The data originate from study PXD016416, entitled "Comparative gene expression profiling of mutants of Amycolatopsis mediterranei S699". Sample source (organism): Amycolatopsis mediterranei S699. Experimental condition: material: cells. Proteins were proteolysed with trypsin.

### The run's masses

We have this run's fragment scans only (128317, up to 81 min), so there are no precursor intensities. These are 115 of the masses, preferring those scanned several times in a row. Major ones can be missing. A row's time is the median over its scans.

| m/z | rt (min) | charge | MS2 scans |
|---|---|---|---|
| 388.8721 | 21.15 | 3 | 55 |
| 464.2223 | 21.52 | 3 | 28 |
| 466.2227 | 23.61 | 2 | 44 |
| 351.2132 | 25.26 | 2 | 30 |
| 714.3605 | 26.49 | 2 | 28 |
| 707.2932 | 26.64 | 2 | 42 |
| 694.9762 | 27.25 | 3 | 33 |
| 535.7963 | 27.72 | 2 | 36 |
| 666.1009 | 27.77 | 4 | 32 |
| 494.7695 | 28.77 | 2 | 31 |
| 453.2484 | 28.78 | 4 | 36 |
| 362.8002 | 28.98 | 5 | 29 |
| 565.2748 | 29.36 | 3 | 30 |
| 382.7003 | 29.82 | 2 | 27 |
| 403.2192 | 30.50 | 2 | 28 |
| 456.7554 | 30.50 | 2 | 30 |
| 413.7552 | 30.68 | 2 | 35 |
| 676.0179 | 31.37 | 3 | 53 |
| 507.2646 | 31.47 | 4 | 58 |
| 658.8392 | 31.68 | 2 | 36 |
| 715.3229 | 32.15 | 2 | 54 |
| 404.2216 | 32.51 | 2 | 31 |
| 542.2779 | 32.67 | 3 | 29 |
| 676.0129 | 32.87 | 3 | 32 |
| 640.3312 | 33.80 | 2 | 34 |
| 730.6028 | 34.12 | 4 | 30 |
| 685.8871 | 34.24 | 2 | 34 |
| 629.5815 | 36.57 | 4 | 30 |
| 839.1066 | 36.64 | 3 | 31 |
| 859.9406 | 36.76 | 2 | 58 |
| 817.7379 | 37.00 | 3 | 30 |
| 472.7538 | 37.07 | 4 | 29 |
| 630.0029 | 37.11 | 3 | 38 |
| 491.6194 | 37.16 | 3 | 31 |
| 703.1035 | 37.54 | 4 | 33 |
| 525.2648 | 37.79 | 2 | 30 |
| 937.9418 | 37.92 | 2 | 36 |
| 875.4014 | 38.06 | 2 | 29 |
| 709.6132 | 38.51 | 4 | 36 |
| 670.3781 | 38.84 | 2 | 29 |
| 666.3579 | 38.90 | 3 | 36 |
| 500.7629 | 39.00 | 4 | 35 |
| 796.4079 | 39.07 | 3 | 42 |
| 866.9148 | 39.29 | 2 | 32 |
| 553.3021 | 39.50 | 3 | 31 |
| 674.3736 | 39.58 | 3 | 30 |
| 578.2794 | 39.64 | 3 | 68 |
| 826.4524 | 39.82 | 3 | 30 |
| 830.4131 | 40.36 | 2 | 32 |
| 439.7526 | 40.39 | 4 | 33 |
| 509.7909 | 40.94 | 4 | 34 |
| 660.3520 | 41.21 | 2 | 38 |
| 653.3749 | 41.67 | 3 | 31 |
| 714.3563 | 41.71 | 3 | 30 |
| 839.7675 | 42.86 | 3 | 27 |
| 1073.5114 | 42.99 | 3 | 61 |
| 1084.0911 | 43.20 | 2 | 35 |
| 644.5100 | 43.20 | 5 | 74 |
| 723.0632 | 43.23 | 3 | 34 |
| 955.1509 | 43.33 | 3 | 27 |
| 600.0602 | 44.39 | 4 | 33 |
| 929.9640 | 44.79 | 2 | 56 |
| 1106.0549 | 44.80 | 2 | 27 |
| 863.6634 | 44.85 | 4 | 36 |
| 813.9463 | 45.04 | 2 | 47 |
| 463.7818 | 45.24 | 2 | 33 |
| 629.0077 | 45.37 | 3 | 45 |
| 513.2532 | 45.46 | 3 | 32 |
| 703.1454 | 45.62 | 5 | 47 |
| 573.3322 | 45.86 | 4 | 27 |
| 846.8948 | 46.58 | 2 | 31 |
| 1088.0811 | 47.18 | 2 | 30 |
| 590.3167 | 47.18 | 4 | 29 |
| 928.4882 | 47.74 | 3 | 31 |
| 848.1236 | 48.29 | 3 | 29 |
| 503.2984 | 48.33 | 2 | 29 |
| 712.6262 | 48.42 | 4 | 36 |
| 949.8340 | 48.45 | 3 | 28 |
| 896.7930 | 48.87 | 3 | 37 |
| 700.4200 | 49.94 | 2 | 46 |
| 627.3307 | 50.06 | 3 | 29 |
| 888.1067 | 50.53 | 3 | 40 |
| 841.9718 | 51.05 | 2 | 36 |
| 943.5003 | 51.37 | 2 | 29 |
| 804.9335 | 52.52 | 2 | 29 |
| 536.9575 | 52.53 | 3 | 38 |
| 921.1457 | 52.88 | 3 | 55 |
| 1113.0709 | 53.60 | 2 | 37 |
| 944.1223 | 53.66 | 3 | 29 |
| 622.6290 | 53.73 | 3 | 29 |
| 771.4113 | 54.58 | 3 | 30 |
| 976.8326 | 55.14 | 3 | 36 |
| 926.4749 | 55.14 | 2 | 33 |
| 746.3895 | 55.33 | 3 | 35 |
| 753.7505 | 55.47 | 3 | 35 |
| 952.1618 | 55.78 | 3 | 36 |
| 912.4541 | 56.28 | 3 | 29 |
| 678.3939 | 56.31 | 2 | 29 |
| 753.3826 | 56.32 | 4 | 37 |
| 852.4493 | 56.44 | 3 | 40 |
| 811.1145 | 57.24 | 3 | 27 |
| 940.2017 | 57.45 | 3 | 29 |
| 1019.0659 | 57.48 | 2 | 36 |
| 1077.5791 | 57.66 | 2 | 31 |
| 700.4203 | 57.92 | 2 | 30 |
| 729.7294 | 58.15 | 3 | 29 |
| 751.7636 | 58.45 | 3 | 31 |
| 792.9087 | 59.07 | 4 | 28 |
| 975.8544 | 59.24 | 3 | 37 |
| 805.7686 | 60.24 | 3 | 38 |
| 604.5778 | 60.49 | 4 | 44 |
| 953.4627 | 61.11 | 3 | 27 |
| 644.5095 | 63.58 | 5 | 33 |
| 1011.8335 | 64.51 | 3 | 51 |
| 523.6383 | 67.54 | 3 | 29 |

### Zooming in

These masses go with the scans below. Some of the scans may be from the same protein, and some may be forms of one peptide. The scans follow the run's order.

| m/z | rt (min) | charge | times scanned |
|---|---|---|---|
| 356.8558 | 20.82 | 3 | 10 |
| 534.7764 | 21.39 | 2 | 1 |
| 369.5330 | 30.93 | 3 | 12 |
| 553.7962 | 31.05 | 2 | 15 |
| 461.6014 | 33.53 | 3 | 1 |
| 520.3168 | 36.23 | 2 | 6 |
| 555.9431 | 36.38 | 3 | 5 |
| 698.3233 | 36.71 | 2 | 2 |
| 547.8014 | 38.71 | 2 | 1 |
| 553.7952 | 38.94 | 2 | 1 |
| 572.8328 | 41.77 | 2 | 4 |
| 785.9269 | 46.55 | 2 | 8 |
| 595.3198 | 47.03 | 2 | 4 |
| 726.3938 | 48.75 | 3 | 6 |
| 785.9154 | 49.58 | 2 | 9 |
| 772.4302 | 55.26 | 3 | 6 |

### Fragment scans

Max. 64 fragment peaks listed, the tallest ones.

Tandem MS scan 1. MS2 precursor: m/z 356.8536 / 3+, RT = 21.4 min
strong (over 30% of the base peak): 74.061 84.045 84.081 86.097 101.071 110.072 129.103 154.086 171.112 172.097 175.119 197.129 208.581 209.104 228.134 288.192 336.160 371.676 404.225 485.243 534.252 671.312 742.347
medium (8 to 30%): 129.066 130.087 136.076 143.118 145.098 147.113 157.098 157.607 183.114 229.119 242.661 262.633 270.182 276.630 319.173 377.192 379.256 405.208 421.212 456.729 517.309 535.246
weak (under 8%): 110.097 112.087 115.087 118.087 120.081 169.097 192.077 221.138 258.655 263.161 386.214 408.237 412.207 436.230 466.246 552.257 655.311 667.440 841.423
Assignments: {"y1": 175.119, "y3": 405.208, "y4": 534.252, "y5": 671.312, "y5^2": 336.160, "y6": 742.347, "y6^2": 371.676, "y7": 841.423, "y7^2": 421.212, "y8^2": 456.729, "y9^2": 485.243, "b2": 157.098, "b3": 228.134, "y7-18^2": 412.207, "a2": 129.103, "GA-28 internal": 101.071, "GA internal": 129.066, "AV-28 internal": 143.118, "AV internal": 171.112, "AH internal": 209.104, "immonium T": 74.061, "immonium E-18": 84.045, "immonium H": 110.072, "immonium R-17": 112.087}
Ranking: {"VGAVAHETER": 0.99}
From: NADP-dependent oxidoreductase domain-containing protein (RAM_07335, A0A9R0U6U2)

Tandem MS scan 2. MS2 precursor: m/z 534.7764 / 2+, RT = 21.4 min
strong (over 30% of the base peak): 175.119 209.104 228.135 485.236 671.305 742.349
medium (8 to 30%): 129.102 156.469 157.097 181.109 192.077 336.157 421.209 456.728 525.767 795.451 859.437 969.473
The same neutral mass as scan 1, at another charge and at about the same time. Recurring here: that scan's b3, y1, y5, y5^2, y6, y7^2, y8^2 and y9^2.
Assignments: {"y1": 175.119, "y5": 671.305, "y5^2": 336.157, "y6": 742.349, "y7^2": 421.209, "y8^2": 456.728, "y9": 969.473, "y9^2": 485.236, "b2": 157.097, "b3": 228.135, "a2": 129.102, "precursor-18^2": 525.767, "AH-28 internal": 181.109, "AH internal": 209.104}
Ranking: {"VGAVAHETER": 0.99}
From: NADP-dependent oxidoreductase domain-containing protein (RAM_07335, A0A9R0U6U2)

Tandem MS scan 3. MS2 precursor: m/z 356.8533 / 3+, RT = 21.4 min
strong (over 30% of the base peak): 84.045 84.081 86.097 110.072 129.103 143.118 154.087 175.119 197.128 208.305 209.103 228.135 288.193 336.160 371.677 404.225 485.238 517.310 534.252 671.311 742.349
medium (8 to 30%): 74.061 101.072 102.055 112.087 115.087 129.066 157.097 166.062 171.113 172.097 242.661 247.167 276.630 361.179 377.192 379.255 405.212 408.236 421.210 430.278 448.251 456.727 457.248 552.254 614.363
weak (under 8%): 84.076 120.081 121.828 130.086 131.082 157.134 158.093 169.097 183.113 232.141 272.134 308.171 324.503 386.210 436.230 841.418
The same neutral mass as scan 2, at another charge and at about the same time. The peaks in common include scan 2's b3, y1, y5, y5^2, y6, y7^2, y8^2 and y9^2.
Assignments: {"y1": 175.119, "y3": 405.212, "y4": 534.252, "y5": 671.311, "y5^2": 336.160, "y6": 742.349, "y6^2": 371.677, "y7": 841.418, "y7^2": 421.210, "y8^2": 456.727, "y9^2": 485.238, "b2": 157.097, "b3": 228.135, "y1-17": 158.093, "a2": 129.103, "GA-28 internal": 101.072, "GA internal": 129.066, "AV-28 internal": 143.118, "AV internal": 171.113, "AH internal": 209.103, "VAH internal": 308.171, "immonium T": 74.061, "immonium E-18": 84.045, "immonium E": 102.055, "immonium H": 110.072, "immonium R-17": 112.087}
Ranking: {"VGAVAHETER": 0.99}
From: NADP-dependent oxidoreductase domain-containing protein (RAM_07335, A0A9R0U6U2)

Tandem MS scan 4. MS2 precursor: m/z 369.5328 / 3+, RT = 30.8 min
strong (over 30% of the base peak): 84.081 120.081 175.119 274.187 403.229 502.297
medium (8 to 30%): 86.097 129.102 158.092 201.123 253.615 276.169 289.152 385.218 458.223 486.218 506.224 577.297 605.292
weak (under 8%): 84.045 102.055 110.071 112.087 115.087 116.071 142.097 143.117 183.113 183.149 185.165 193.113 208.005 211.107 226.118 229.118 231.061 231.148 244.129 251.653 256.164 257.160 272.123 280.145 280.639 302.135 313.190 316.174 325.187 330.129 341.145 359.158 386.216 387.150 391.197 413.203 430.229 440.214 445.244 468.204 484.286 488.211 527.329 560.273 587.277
Assignments: {"y1": 175.119, "y2": 274.187, "y3": 403.229, "y4": 502.297, "y4^2": 251.653, "b2": 276.169, "b3": 391.197, "b4": 506.224, "b4^2": 253.615, "b5": 605.292, "y1-17": 158.092, "y2-17": 257.160, "y3-18": 385.218, "y3-18^2": 193.113, "y4-18": 484.286, "b4-18": 488.211, "b5-18": 587.277, "b8-17^2": 458.223, "a5": 577.297, "VE-28 internal": 201.123, "VE-18 internal": 211.107, "VE internal": 229.118, "DD internal": 231.061, "KD internal": 244.129, "DDV internal": 330.129, "KDD internal": 359.158, "immonium E-18": 84.045, "immonium K-17": 84.081, "immonium E": 102.055, "immonium R-17": 112.087, "immonium F": 120.081}
Ranking: {"FKDDVVEVR": 0.98}
From: Translation initiation factor IF-2 (infB, A0A9R0P2B0)

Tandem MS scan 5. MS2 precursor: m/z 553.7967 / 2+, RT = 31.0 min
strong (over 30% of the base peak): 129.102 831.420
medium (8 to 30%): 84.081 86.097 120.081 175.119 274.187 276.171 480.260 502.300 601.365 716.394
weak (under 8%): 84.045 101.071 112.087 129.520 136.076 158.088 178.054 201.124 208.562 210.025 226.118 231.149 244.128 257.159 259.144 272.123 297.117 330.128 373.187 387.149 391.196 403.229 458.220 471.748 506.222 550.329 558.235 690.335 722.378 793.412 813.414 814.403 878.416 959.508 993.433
The same neutral mass as scan 4, in a different charge state and at about the same time. The peaks in common include scan 4's b2, b3, b4, y1, y2, y3 and y4.
Assignments: {"y1": 175.119, "y2": 274.187, "y3": 403.229, "y4": 502.300, "y5": 601.365, "y6": 716.394, "y7": 831.420, "y8": 959.508, "y8^2": 480.260, "b2": 276.171, "b3": 391.196, "b4": 506.222, "y2-17": 257.159, "y7-18": 813.414, "y8-17^2": 471.748, "b2-17": 259.144, "b3-18": 373.187, "KD internal": 244.128, "DDV internal": 330.128, "KDDV internal": 458.220, "immonium E-18": 84.045, "immonium K-17": 84.081, "immonium R-17": 112.087, "immonium F": 120.081}
Ranking: {"FKDDVVEVR": 0.99}
From: Translation initiation factor IF-2 (infB, A0A9R0P2B0)

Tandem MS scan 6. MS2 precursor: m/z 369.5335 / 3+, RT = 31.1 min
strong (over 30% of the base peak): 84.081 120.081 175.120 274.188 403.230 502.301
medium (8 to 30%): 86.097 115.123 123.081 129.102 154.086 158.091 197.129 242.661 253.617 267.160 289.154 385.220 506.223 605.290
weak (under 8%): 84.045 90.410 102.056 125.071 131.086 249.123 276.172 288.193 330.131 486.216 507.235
The same neutral mass as scan 5, at another charge and at about the same time. Recurring here: scan 5's b2, b4, y1, y2, y3 and y4.
Assignments: {"y1": 175.120, "y2": 274.188, "y3": 403.230, "y4": 502.301, "b2": 276.172, "b4": 506.223, "b4^2": 253.617, "b5": 605.290, "y1-17": 158.091, "y3-18": 385.220, "DDV internal": 330.131, "immonium E-18": 84.045, "immonium K-17": 84.081, "immonium E": 102.056, "immonium F": 120.081}
Ranking: {"FKDDVVEVR": 0.99}
From: Translation initiation factor IF-2 (infB, A0A9R0P2B0)

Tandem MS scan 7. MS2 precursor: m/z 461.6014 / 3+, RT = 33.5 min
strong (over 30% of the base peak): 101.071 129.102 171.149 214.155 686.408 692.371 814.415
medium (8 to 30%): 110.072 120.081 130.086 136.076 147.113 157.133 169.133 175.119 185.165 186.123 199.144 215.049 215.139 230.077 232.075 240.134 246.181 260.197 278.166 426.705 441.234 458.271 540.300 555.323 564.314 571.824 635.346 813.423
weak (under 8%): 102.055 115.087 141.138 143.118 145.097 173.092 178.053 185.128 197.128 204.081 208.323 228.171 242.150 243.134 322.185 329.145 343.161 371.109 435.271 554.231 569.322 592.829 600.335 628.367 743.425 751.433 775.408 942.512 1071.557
Assignments: no assignments
Ranking: unassigned

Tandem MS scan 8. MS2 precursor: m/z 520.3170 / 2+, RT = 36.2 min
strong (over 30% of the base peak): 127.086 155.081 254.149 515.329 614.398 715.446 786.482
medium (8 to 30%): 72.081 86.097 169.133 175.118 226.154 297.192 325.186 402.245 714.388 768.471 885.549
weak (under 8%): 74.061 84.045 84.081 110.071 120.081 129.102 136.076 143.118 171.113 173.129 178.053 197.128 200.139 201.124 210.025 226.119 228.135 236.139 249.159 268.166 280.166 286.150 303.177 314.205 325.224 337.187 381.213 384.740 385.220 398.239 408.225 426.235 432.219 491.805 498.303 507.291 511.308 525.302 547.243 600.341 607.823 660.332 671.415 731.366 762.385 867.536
Assignments: {"y1": 175.118, "y2": 303.177, "y3": 402.245, "y4": 515.329, "y5": 614.398, "y6": 715.446, "y7": 786.482, "y8": 885.549, "y9^2": 491.805, "b2": 155.081, "b3": 254.149, "b4": 325.186, "b5": 426.235, "b6": 525.302, "y2-17": 286.150, "y3-17": 385.220, "y4-17": 498.303, "y7-18": 768.471, "y7-18^2": 384.740, "y8-18": 867.536, "b3-18": 236.139, "b5-18": 408.225, "b6-18": 507.291, "a2": 127.086, "a3": 226.154, "a4": 297.192, "a5": 398.239, "precursor-18^2": 511.308, "VA-28 internal": 143.118, "PV-28 internal": 169.133, "VA internal": 171.113, "TV-28 internal": 173.129, "PV internal": 197.128, "VQ-28 internal": 200.139, "TV internal": 201.124, "VQ internal": 228.135, "PVA internal": 268.166, "TVL internal": 314.205, "immonium V": 72.081, "immonium T": 74.061, "immonium Q-17": 84.045, "immonium L/I": 86.097}
Ranking: {"GPVATVLVQR": 0.99}
From: Translation initiation factor IF-2 (infB, A0A9R0P2B0)
Apparently also in the isolation window: RAISTANIALDAADR [z=3] - y4 432.219, y5 547.243, b6 600.341, y6 660.332, b7 714.388, y7 731.366

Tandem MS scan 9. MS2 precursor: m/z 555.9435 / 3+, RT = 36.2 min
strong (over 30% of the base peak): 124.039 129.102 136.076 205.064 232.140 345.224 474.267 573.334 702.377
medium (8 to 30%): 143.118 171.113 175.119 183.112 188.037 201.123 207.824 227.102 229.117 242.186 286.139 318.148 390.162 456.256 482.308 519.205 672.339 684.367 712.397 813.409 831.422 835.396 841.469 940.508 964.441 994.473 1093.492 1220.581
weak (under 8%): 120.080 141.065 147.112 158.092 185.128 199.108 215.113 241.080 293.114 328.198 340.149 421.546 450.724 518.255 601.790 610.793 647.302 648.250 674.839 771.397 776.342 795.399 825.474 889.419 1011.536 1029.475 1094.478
Assignments: {"y1": 175.119, "y2": 232.140, "y3": 345.224, "y4": 474.267, "y5": 573.334, "y6": 702.377, "y7": 831.422, "y8": 994.473, "y10": 1220.581, "y10^2": 610.793, "y11^2": 674.839, "b2": 205.064, "b3": 318.148, "b6": 672.339, "b7": 835.396, "b8": 964.441, "b9": 1093.492, "y1-17": 158.092, "y2-17": 215.113, "y3-17": 328.198, "y4-18": 456.256, "y6-18": 684.367, "y7-18": 813.409, "y10-18^2": 601.790, "b2-64": 141.065, "b7-64": 771.397, "PE-28 internal": 199.108, "EV-28 internal": 201.123, "PE internal": 227.102, "EV internal": 229.117, "LK internal": 242.186, "EY internal": 293.114, "PEYE internal": 519.205, "PEYEE internal": 648.250, "immonium Y": 136.076}
Ranking: {"GM[Oxidation]LKPEYEEVELGR": 0.99}
From: Translation initiation factor IF-2 (infB, A0A9R0P2B0)
Apparently also in the isolation window: VADITEPLPR [z=2] - b2 171.113, b3 286.139, y4 482.308, y6 712.397, y8 940.508

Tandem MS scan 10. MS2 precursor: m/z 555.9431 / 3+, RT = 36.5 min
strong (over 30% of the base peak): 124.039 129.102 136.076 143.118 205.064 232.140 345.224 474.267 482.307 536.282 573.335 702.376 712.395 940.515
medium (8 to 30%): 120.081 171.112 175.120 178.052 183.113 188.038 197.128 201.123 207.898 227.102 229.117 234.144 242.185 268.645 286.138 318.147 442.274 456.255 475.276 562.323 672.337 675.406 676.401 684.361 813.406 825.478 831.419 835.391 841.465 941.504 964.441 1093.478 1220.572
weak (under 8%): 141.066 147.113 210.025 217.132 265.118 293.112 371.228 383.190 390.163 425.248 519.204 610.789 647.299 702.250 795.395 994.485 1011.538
The same precursor as scan 9 and at about the same time. The peaks in common include that scan's y3, y4, y5, y6, y7, y8, y10 and y10^2.
Assignments: {"y1": 175.120, "y2": 232.140, "y3": 345.224, "y4": 474.267, "y5": 573.335, "y6": 702.376, "y7": 831.419, "y8": 994.485, "y10": 1220.572, "y10^2": 610.789, "b2": 205.064, "b3": 318.147, "b6": 672.337, "b7": 835.391, "b8": 964.441, "b9": 1093.478, "y4-18": 456.255, "y6-18": 684.361, "y7-18": 813.406, "b2-64": 141.066, "EV-28 internal": 201.123, "PE internal": 227.102, "EV internal": 229.117, "LK internal": 242.185, "EY-28 internal": 265.118, "EY internal": 293.112, "PEY internal": 390.163, "PEYE internal": 519.204, "immonium Y": 136.076}
Ranking: {"GM[Oxidation]LKPEYEEVELGR": 0.99}
From: Translation initiation factor IF-2 (infB, A0A9R0P2B0)
Apparently also in the isolation window: VADITEPLPR [z=2] - b2 171.112, b3 286.138, y4 482.307, y6 712.395, y7 825.478, y9 1011.538

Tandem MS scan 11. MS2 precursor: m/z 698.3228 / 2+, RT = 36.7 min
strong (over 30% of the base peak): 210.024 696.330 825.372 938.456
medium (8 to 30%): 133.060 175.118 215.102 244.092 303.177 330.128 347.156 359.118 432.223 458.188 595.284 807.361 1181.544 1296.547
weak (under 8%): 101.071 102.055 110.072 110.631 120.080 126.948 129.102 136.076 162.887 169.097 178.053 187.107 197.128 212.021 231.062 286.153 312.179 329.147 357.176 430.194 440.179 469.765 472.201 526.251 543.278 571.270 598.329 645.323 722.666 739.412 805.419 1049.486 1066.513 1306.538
Assignments: {"y1": 175.118, "y2": 303.177, "y3": 432.223, "y4": 595.284, "y5": 696.330, "y6": 825.372, "y7": 938.456, "y8": 1066.513, "y9": 1181.544, "b2": 215.102, "b3": 330.128, "b4": 458.188, "b5": 571.270, "y2-17": 286.153, "y6-18": 807.361, "y8-17": 1049.486, "b4-18": 440.179, "a2": 187.107, "a4": 430.194, "a5": 543.278, "DD internal": 231.062, "DQ internal": 244.092, "DQI internal": 357.176, "DDQ internal": 359.118, "DDQI internal": 472.201, "immonium Q": 101.071, "immonium E": 102.055, "immonium Y": 136.076}
Ranking: {"VDDQIETYEQR": 0.99}
From: Translation initiation factor IF-2 (infB, A0A9R0P2B0)

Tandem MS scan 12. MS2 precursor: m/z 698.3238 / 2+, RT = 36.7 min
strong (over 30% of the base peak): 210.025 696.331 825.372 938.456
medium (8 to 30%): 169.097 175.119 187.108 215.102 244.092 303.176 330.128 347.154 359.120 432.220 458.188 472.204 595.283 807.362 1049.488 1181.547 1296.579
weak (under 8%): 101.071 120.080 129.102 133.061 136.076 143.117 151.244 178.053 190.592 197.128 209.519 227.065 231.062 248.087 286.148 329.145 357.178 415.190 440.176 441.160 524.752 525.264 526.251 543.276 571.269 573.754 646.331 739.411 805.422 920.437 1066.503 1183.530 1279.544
Same precursor as scan 11 and at about the same time. Shared peaks include scan 11's y2, y3, y4, y5, y6, y7, y8 and y9.
Assignments: {"y1": 175.119, "y2": 303.176, "y3": 432.220, "y4": 595.283, "y5": 696.331, "y6": 825.372, "y7": 938.456, "y8": 1066.503, "y9": 1181.547, "y10": 1296.579, "b2": 215.102, "b3": 330.128, "b4": 458.188, "b5": 571.269, "y2-17": 286.148, "y3-17": 415.190, "y6-18": 807.362, "y7-18": 920.437, "y8-17": 1049.488, "y8-18^2": 524.752, "y10-17": 1279.544, "b4-18": 440.176, "b4-17": 441.160, "a2": 187.108, "a5": 543.276, "DD internal": 231.062, "DQ internal": 244.092, "DQI internal": 357.178, "DDQ internal": 359.120, "DDQI internal": 472.204, "immonium Q": 101.071, "immonium Y": 136.076}
Ranking: {"VDDQIETYEQR": 0.99}
From: Translation initiation factor IF-2 (infB, A0A9R0P2B0)

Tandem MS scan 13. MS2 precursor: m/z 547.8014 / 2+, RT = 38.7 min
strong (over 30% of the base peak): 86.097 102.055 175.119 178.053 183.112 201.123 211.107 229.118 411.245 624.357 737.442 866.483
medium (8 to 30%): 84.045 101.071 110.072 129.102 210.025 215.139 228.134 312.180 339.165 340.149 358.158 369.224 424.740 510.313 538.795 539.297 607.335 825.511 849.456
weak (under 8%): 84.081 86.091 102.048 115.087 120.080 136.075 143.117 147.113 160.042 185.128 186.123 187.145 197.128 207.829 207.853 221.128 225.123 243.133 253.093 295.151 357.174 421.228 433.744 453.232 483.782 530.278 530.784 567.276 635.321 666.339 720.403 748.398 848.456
Assignments: {"y1": 175.119, "y2": 312.180, "y3": 411.245, "y4": 510.313, "y5": 624.357, "y6": 737.442, "y6^2": 369.224, "y7": 866.483, "y7^2": 433.744, "b2": 229.118, "b3": 358.158, "y2-17": 295.151, "y5-17": 607.335, "y7-17": 849.456, "y7-18^2": 424.740, "b2-18": 211.107, "b3-18": 340.149, "b4-18": 453.232, "b5-18": 567.276, "b6-18": 666.339, "a1": 102.055, "a2": 201.123, "precursor-18^2": 538.795, "EL-28 internal": 215.139, "EL-18 internal": 225.123, "LN internal": 228.134, "EL internal": 243.133, "ELN-18 internal": 339.165, "ELN internal": 357.174, "immonium E-18": 84.045, "immonium L/I": 86.097, "immonium H": 110.072, "precursor-18^2+i": 539.297}
Ranking: {"EVELNVVHR": 0.99}
From: Translation initiation factor IF-2 (infB, A0A9R0P2B0)

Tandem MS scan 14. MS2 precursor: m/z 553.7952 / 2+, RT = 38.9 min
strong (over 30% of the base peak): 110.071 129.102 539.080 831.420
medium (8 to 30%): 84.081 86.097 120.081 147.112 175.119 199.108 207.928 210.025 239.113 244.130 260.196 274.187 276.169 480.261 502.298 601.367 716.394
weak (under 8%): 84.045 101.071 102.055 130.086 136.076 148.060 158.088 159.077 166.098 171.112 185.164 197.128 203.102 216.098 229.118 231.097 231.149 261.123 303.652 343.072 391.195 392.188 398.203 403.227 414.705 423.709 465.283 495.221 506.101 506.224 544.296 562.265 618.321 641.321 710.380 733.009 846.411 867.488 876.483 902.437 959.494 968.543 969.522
Same neutral mass as scan 4, at another charge, but 8 min later. The peaks in common include that scan's b2, b3, b4, y1, y2, y3 and y4.
Assignments: {"y1": 175.119, "y2": 274.187, "y3": 403.227, "y4": 502.298, "y5": 601.367, "y6": 716.394, "y7": 831.420, "y8^2": 480.261, "b2": 276.169, "b3": 391.195, "b4": 506.224, "immonium E-18": 84.045, "immonium K-17": 84.081, "immonium E": 102.055, "immonium F": 120.081}
Ranking: {"FKDDVVEVR": 0.99}
From: Translation initiation factor IF-2 (infB, A0A9R0P2B0)

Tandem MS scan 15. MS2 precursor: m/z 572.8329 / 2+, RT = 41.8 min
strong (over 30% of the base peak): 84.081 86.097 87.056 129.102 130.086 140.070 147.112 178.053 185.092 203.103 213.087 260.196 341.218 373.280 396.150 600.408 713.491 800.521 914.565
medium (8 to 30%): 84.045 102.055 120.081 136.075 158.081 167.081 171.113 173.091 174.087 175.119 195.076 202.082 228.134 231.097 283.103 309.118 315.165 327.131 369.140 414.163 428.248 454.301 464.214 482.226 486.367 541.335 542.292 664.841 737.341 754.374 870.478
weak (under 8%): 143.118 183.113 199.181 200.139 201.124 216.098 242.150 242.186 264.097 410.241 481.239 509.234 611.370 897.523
Assignments: {"y1": 147.112, "y2": 260.196, "y3": 373.280, "y4": 486.367, "y5": 600.408, "y6": 713.491, "y7": 800.521, "y8": 914.565, "b2": 231.097, "y1-18": 129.102, "y1-17": 130.086, "y2-18": 242.186, "b2-18": 213.087, "b3-18": 327.131, "b4-18": 414.163, "b7-18": 754.374, "a1": 102.055, "a2": 203.103, "NS-28 internal": 174.087, "SL-18 internal": 183.113, "LN-28 internal": 200.139, "SL internal": 201.124, "NS internal": 202.082, "TN internal": 216.098, "LN internal": 228.134, "NSL internal": 315.165, "LNL internal": 341.218, "SLNL internal": 428.248, "LNLI internal": 454.301, "immonium E-18": 84.045, "immonium K-17": 84.081, "immonium L/I": 86.097, "immonium N": 87.056}
Ranking: {"ETNSLNLIIK": 0.99}
From: Translation initiation factor IF-2 (infB, A0A9R0P2B0)

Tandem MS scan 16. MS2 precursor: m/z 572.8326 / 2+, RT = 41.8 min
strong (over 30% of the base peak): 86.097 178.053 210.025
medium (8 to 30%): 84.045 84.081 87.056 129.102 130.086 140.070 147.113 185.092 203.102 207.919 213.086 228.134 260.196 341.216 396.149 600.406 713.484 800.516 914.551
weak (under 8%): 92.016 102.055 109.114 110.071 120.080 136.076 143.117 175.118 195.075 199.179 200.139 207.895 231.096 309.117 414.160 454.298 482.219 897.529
Same precursor as scan 15 and at about the same time. Shared peaks include that scan's b2, y1, y2, y5, y6, y7 and y8.
Assignments: {"y1": 147.113, "y2": 260.196, "y5": 600.406, "y6": 713.484, "y7": 800.516, "y8": 914.551, "b2": 231.096, "y1-18": 129.102, "y1-17": 130.086, "y8-17": 897.529, "b2-18": 213.086, "b4-18": 414.160, "a1": 102.055, "a2": 203.102, "LNL internal": 341.216, "LNLI internal": 454.298, "immonium E-18": 84.045, "immonium K-17": 84.081, "immonium L/I": 86.097, "immonium N": 87.056}
Ranking: {"ETNSLNLIIK": 0.99}
From: Translation initiation factor IF-2 (infB, A0A9R0P2B0)

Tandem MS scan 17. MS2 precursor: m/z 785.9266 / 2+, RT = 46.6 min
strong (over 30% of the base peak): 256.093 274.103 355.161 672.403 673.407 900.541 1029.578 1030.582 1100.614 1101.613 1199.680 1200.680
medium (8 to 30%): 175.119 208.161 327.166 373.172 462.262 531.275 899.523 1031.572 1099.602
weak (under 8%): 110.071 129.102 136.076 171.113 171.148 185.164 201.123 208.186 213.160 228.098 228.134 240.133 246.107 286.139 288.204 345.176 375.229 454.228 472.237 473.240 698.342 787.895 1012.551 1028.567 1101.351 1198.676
Assignments: {"y1": 175.119, "y2": 288.204, "y3": 375.229, "y4": 462.262, "y6": 672.403, "y8": 899.523, "y9": 1028.567, "y10": 1099.602, "y11": 1198.676, "b3": 274.103, "b4": 373.172, "b5": 472.237, "b3-18": 256.093, "b4-18": 355.161, "b5-18": 454.228, "a3": 246.107, "a4": 345.176}
Ranking: {"DGTVVAENLPISSLR": 0.99}
From: Translation initiation factor IF-2 (infB, A0A9R0P2B0)

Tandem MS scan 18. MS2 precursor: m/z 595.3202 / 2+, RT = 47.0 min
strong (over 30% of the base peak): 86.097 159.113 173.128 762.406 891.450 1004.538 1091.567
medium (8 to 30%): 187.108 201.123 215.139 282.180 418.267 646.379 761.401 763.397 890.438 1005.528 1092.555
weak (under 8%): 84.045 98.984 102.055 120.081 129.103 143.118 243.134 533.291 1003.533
Assignments: {"y4": 418.267, "y5": 533.291, "y6": 646.379, "y7": 761.401, "y8": 890.438, "y9": 1003.533, "b2": 187.108, "y1-18": 129.103, "b3-18": 282.180, "a2": 159.113, "SL-28 internal": 173.128, "SL internal": 201.123, "LE-28 internal": 215.139, "LE internal": 243.134, "immonium E-18": 84.045, "immonium L/I": 86.097, "immonium E": 102.055}
Ranking: {"VSLEDLDSALK": 0.99}
From: Translation initiation factor IF-2 (infB, A0A9R0P2B0)

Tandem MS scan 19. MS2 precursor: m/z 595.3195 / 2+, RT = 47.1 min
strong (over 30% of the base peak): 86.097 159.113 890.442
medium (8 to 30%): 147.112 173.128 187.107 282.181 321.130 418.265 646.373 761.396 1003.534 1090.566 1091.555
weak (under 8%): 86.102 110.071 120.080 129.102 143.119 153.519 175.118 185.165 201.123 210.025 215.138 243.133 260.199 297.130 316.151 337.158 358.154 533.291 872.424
Same precursor as scan 18 and at about the same time. Recurring here: that scan's b2, y4, y5, y6, y7, y8 and y9.
Assignments: {"y1": 147.112, "y2": 260.199, "y4": 418.265, "y5": 533.291, "y6": 646.373, "y7": 761.396, "y8": 890.442, "y9": 1003.534, "y10": 1090.566, "b2": 187.107, "y1-18": 129.102, "y8-18": 872.424, "b3-18": 282.181, "a2": 159.113, "SL-28 internal": 173.128, "SL internal": 201.123, "LE-28 internal": 215.138, "LE internal": 243.133, "LDS internal": 316.151, "immonium L/I": 86.097}
Ranking: {"VSLEDLDSALK": 0.99}
From: Translation initiation factor IF-2 (infB, A0A9R0P2B0)

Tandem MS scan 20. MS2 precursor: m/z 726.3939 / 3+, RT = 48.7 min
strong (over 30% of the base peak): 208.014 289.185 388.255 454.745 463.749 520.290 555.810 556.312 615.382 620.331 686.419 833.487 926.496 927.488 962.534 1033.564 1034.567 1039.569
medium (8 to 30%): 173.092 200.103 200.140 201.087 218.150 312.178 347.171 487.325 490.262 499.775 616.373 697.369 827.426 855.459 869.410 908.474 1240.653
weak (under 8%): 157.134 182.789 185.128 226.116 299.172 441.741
Assignments: no assignments
Ranking: no reliable match

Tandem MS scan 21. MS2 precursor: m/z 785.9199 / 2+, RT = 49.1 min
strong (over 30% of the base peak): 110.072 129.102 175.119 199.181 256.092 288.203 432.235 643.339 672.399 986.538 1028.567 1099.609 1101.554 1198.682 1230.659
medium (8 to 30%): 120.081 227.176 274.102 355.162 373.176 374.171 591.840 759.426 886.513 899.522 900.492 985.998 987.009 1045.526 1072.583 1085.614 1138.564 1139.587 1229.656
The same precursor as scan 17, but 2 min later. Recurring here: scan 17's b4, y1, y2, y6, y8, y9, y10 and y11.
Assignments: {"y1": 175.119, "y2": 288.203, "y6": 672.399, "y8": 899.522, "y9": 1028.567, "y10": 1099.609, "y11": 1198.682, "b3": 274.102, "b4": 373.176, "b3-18": 256.092, "b4-18": 355.162}
Ranking: {"DGTVVAENLPISSLR": 0.90}
From: Translation initiation factor IF-2 (infB, A0A9R0P2B0)

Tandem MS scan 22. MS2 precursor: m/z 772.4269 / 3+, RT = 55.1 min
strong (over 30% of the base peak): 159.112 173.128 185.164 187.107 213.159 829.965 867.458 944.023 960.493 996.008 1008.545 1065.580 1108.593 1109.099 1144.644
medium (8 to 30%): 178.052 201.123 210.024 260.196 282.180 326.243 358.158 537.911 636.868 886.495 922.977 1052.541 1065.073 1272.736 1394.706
Against scan 19, this peptide measures about 1125.63 Da heavier. The peaks in common include scan 19's b2 and y2. Shifted by that mass: that scan's y1 to 1272.736 (y11 here).
Assignments: {"y2": 260.196, "y10": 1144.644, "y11": 1272.736, "y11^2": 636.868, "y15^2": 829.965, "y16^2": 886.495, "y17^2": 944.023, "y18^2": 1008.545, "y19^2": 1065.073, "y20^2": 1108.593, "b2": 187.107, "b3-18": 282.180, "a2": 159.112, "SL-28 internal": 173.128, "SL internal": 201.123, "LED internal": 358.158, "y20^2+i": 1109.099}
Ranking: {"VSLEDLDSALKETNSLNLIIK": 0.90}
From: Translation initiation factor IF-2 (infB, A0A9R0P2B0)

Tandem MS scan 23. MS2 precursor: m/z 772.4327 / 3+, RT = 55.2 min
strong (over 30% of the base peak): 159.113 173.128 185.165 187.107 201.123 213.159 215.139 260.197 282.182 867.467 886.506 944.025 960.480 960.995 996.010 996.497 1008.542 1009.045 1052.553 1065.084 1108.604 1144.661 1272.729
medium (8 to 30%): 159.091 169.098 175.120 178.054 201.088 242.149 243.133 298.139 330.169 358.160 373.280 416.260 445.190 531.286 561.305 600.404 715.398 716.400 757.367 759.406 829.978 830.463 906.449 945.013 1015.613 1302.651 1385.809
Same precursor as scan 22 and at about the same time. The peaks in common include scan 22's y2, y10, y15^2, y16^2, y17^2, y18^2, y19^2 and y20^2.
Assignments: {"y2": 260.197, "y3": 373.280, "y5": 600.404, "y9": 1015.613, "y10": 1144.661, "y15^2": 829.978, "y16^2": 886.506, "y17^2": 944.025, "y18^2": 1008.542, "y19^2": 1065.084, "y20^2": 1108.604, "b2": 187.107, "b2-18": 169.098, "b3-18": 282.182, "b17-18^2": 906.449, "a2": 159.113, "SL-28 internal": 173.128, "SL internal": 201.123, "LE-28 internal": 215.139, "LE internal": 243.133, "LED internal": 358.160, "SLED internal": 445.190, "y18^2+i": 1009.045}
Ranking: {"VSLEDLDSALKETNSLNLIIK": 0.99}
From: Translation initiation factor IF-2 (infB, A0A9R0P2B0)

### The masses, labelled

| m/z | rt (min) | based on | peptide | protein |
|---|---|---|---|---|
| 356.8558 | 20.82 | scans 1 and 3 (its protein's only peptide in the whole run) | VGAVAHETER | NADP-dependent oxidoreductase domain-containing protein (A0A9R0U6U2) (rests on one peptide) |
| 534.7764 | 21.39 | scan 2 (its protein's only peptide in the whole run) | VGAVAHETER | NADP-dependent oxidoreductase domain-containing protein (A0A9R0U6U2) (rests on one peptide) |
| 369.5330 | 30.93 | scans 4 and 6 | FKDDVVEVR | infB |
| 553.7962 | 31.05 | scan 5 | FKDDVVEVR | infB |
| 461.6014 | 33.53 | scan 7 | no label | - |
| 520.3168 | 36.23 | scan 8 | GPVATVLVQR | infB |
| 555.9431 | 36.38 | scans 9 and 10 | GM[Oxidation]LKPEYEEVELGR | infB |
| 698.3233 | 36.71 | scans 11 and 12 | VDDQIETYEQR | infB |
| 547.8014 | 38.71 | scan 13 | EVELNVVHR | infB |
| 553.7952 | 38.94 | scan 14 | FKDDVVEVR | infB |
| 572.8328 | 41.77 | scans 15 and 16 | ETNSLNLIIK | infB |
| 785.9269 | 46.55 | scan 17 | DGTVVAENLPISSLR | infB |
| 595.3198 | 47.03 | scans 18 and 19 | VSLEDLDSALK | infB |
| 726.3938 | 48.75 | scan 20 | no label | - |
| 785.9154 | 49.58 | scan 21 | DGTVVAENLPISSLR | infB |
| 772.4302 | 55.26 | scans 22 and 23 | VSLEDLDSALKETNSLNLIIK | infB |

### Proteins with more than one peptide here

- Scans 4, 5, 6, 8, 9, 10, 11, 12, 13, 14, 15, 16, 17, 18, 19, 21, 22 and 23: 9 peptides of Translation initiation factor IF-2 (infB, A0A9R0P2B0). These scans cover residues 694-703, 788-808, 830-838, 899-912, 948-962, 964-972 and 989-999 of its 1004 residues.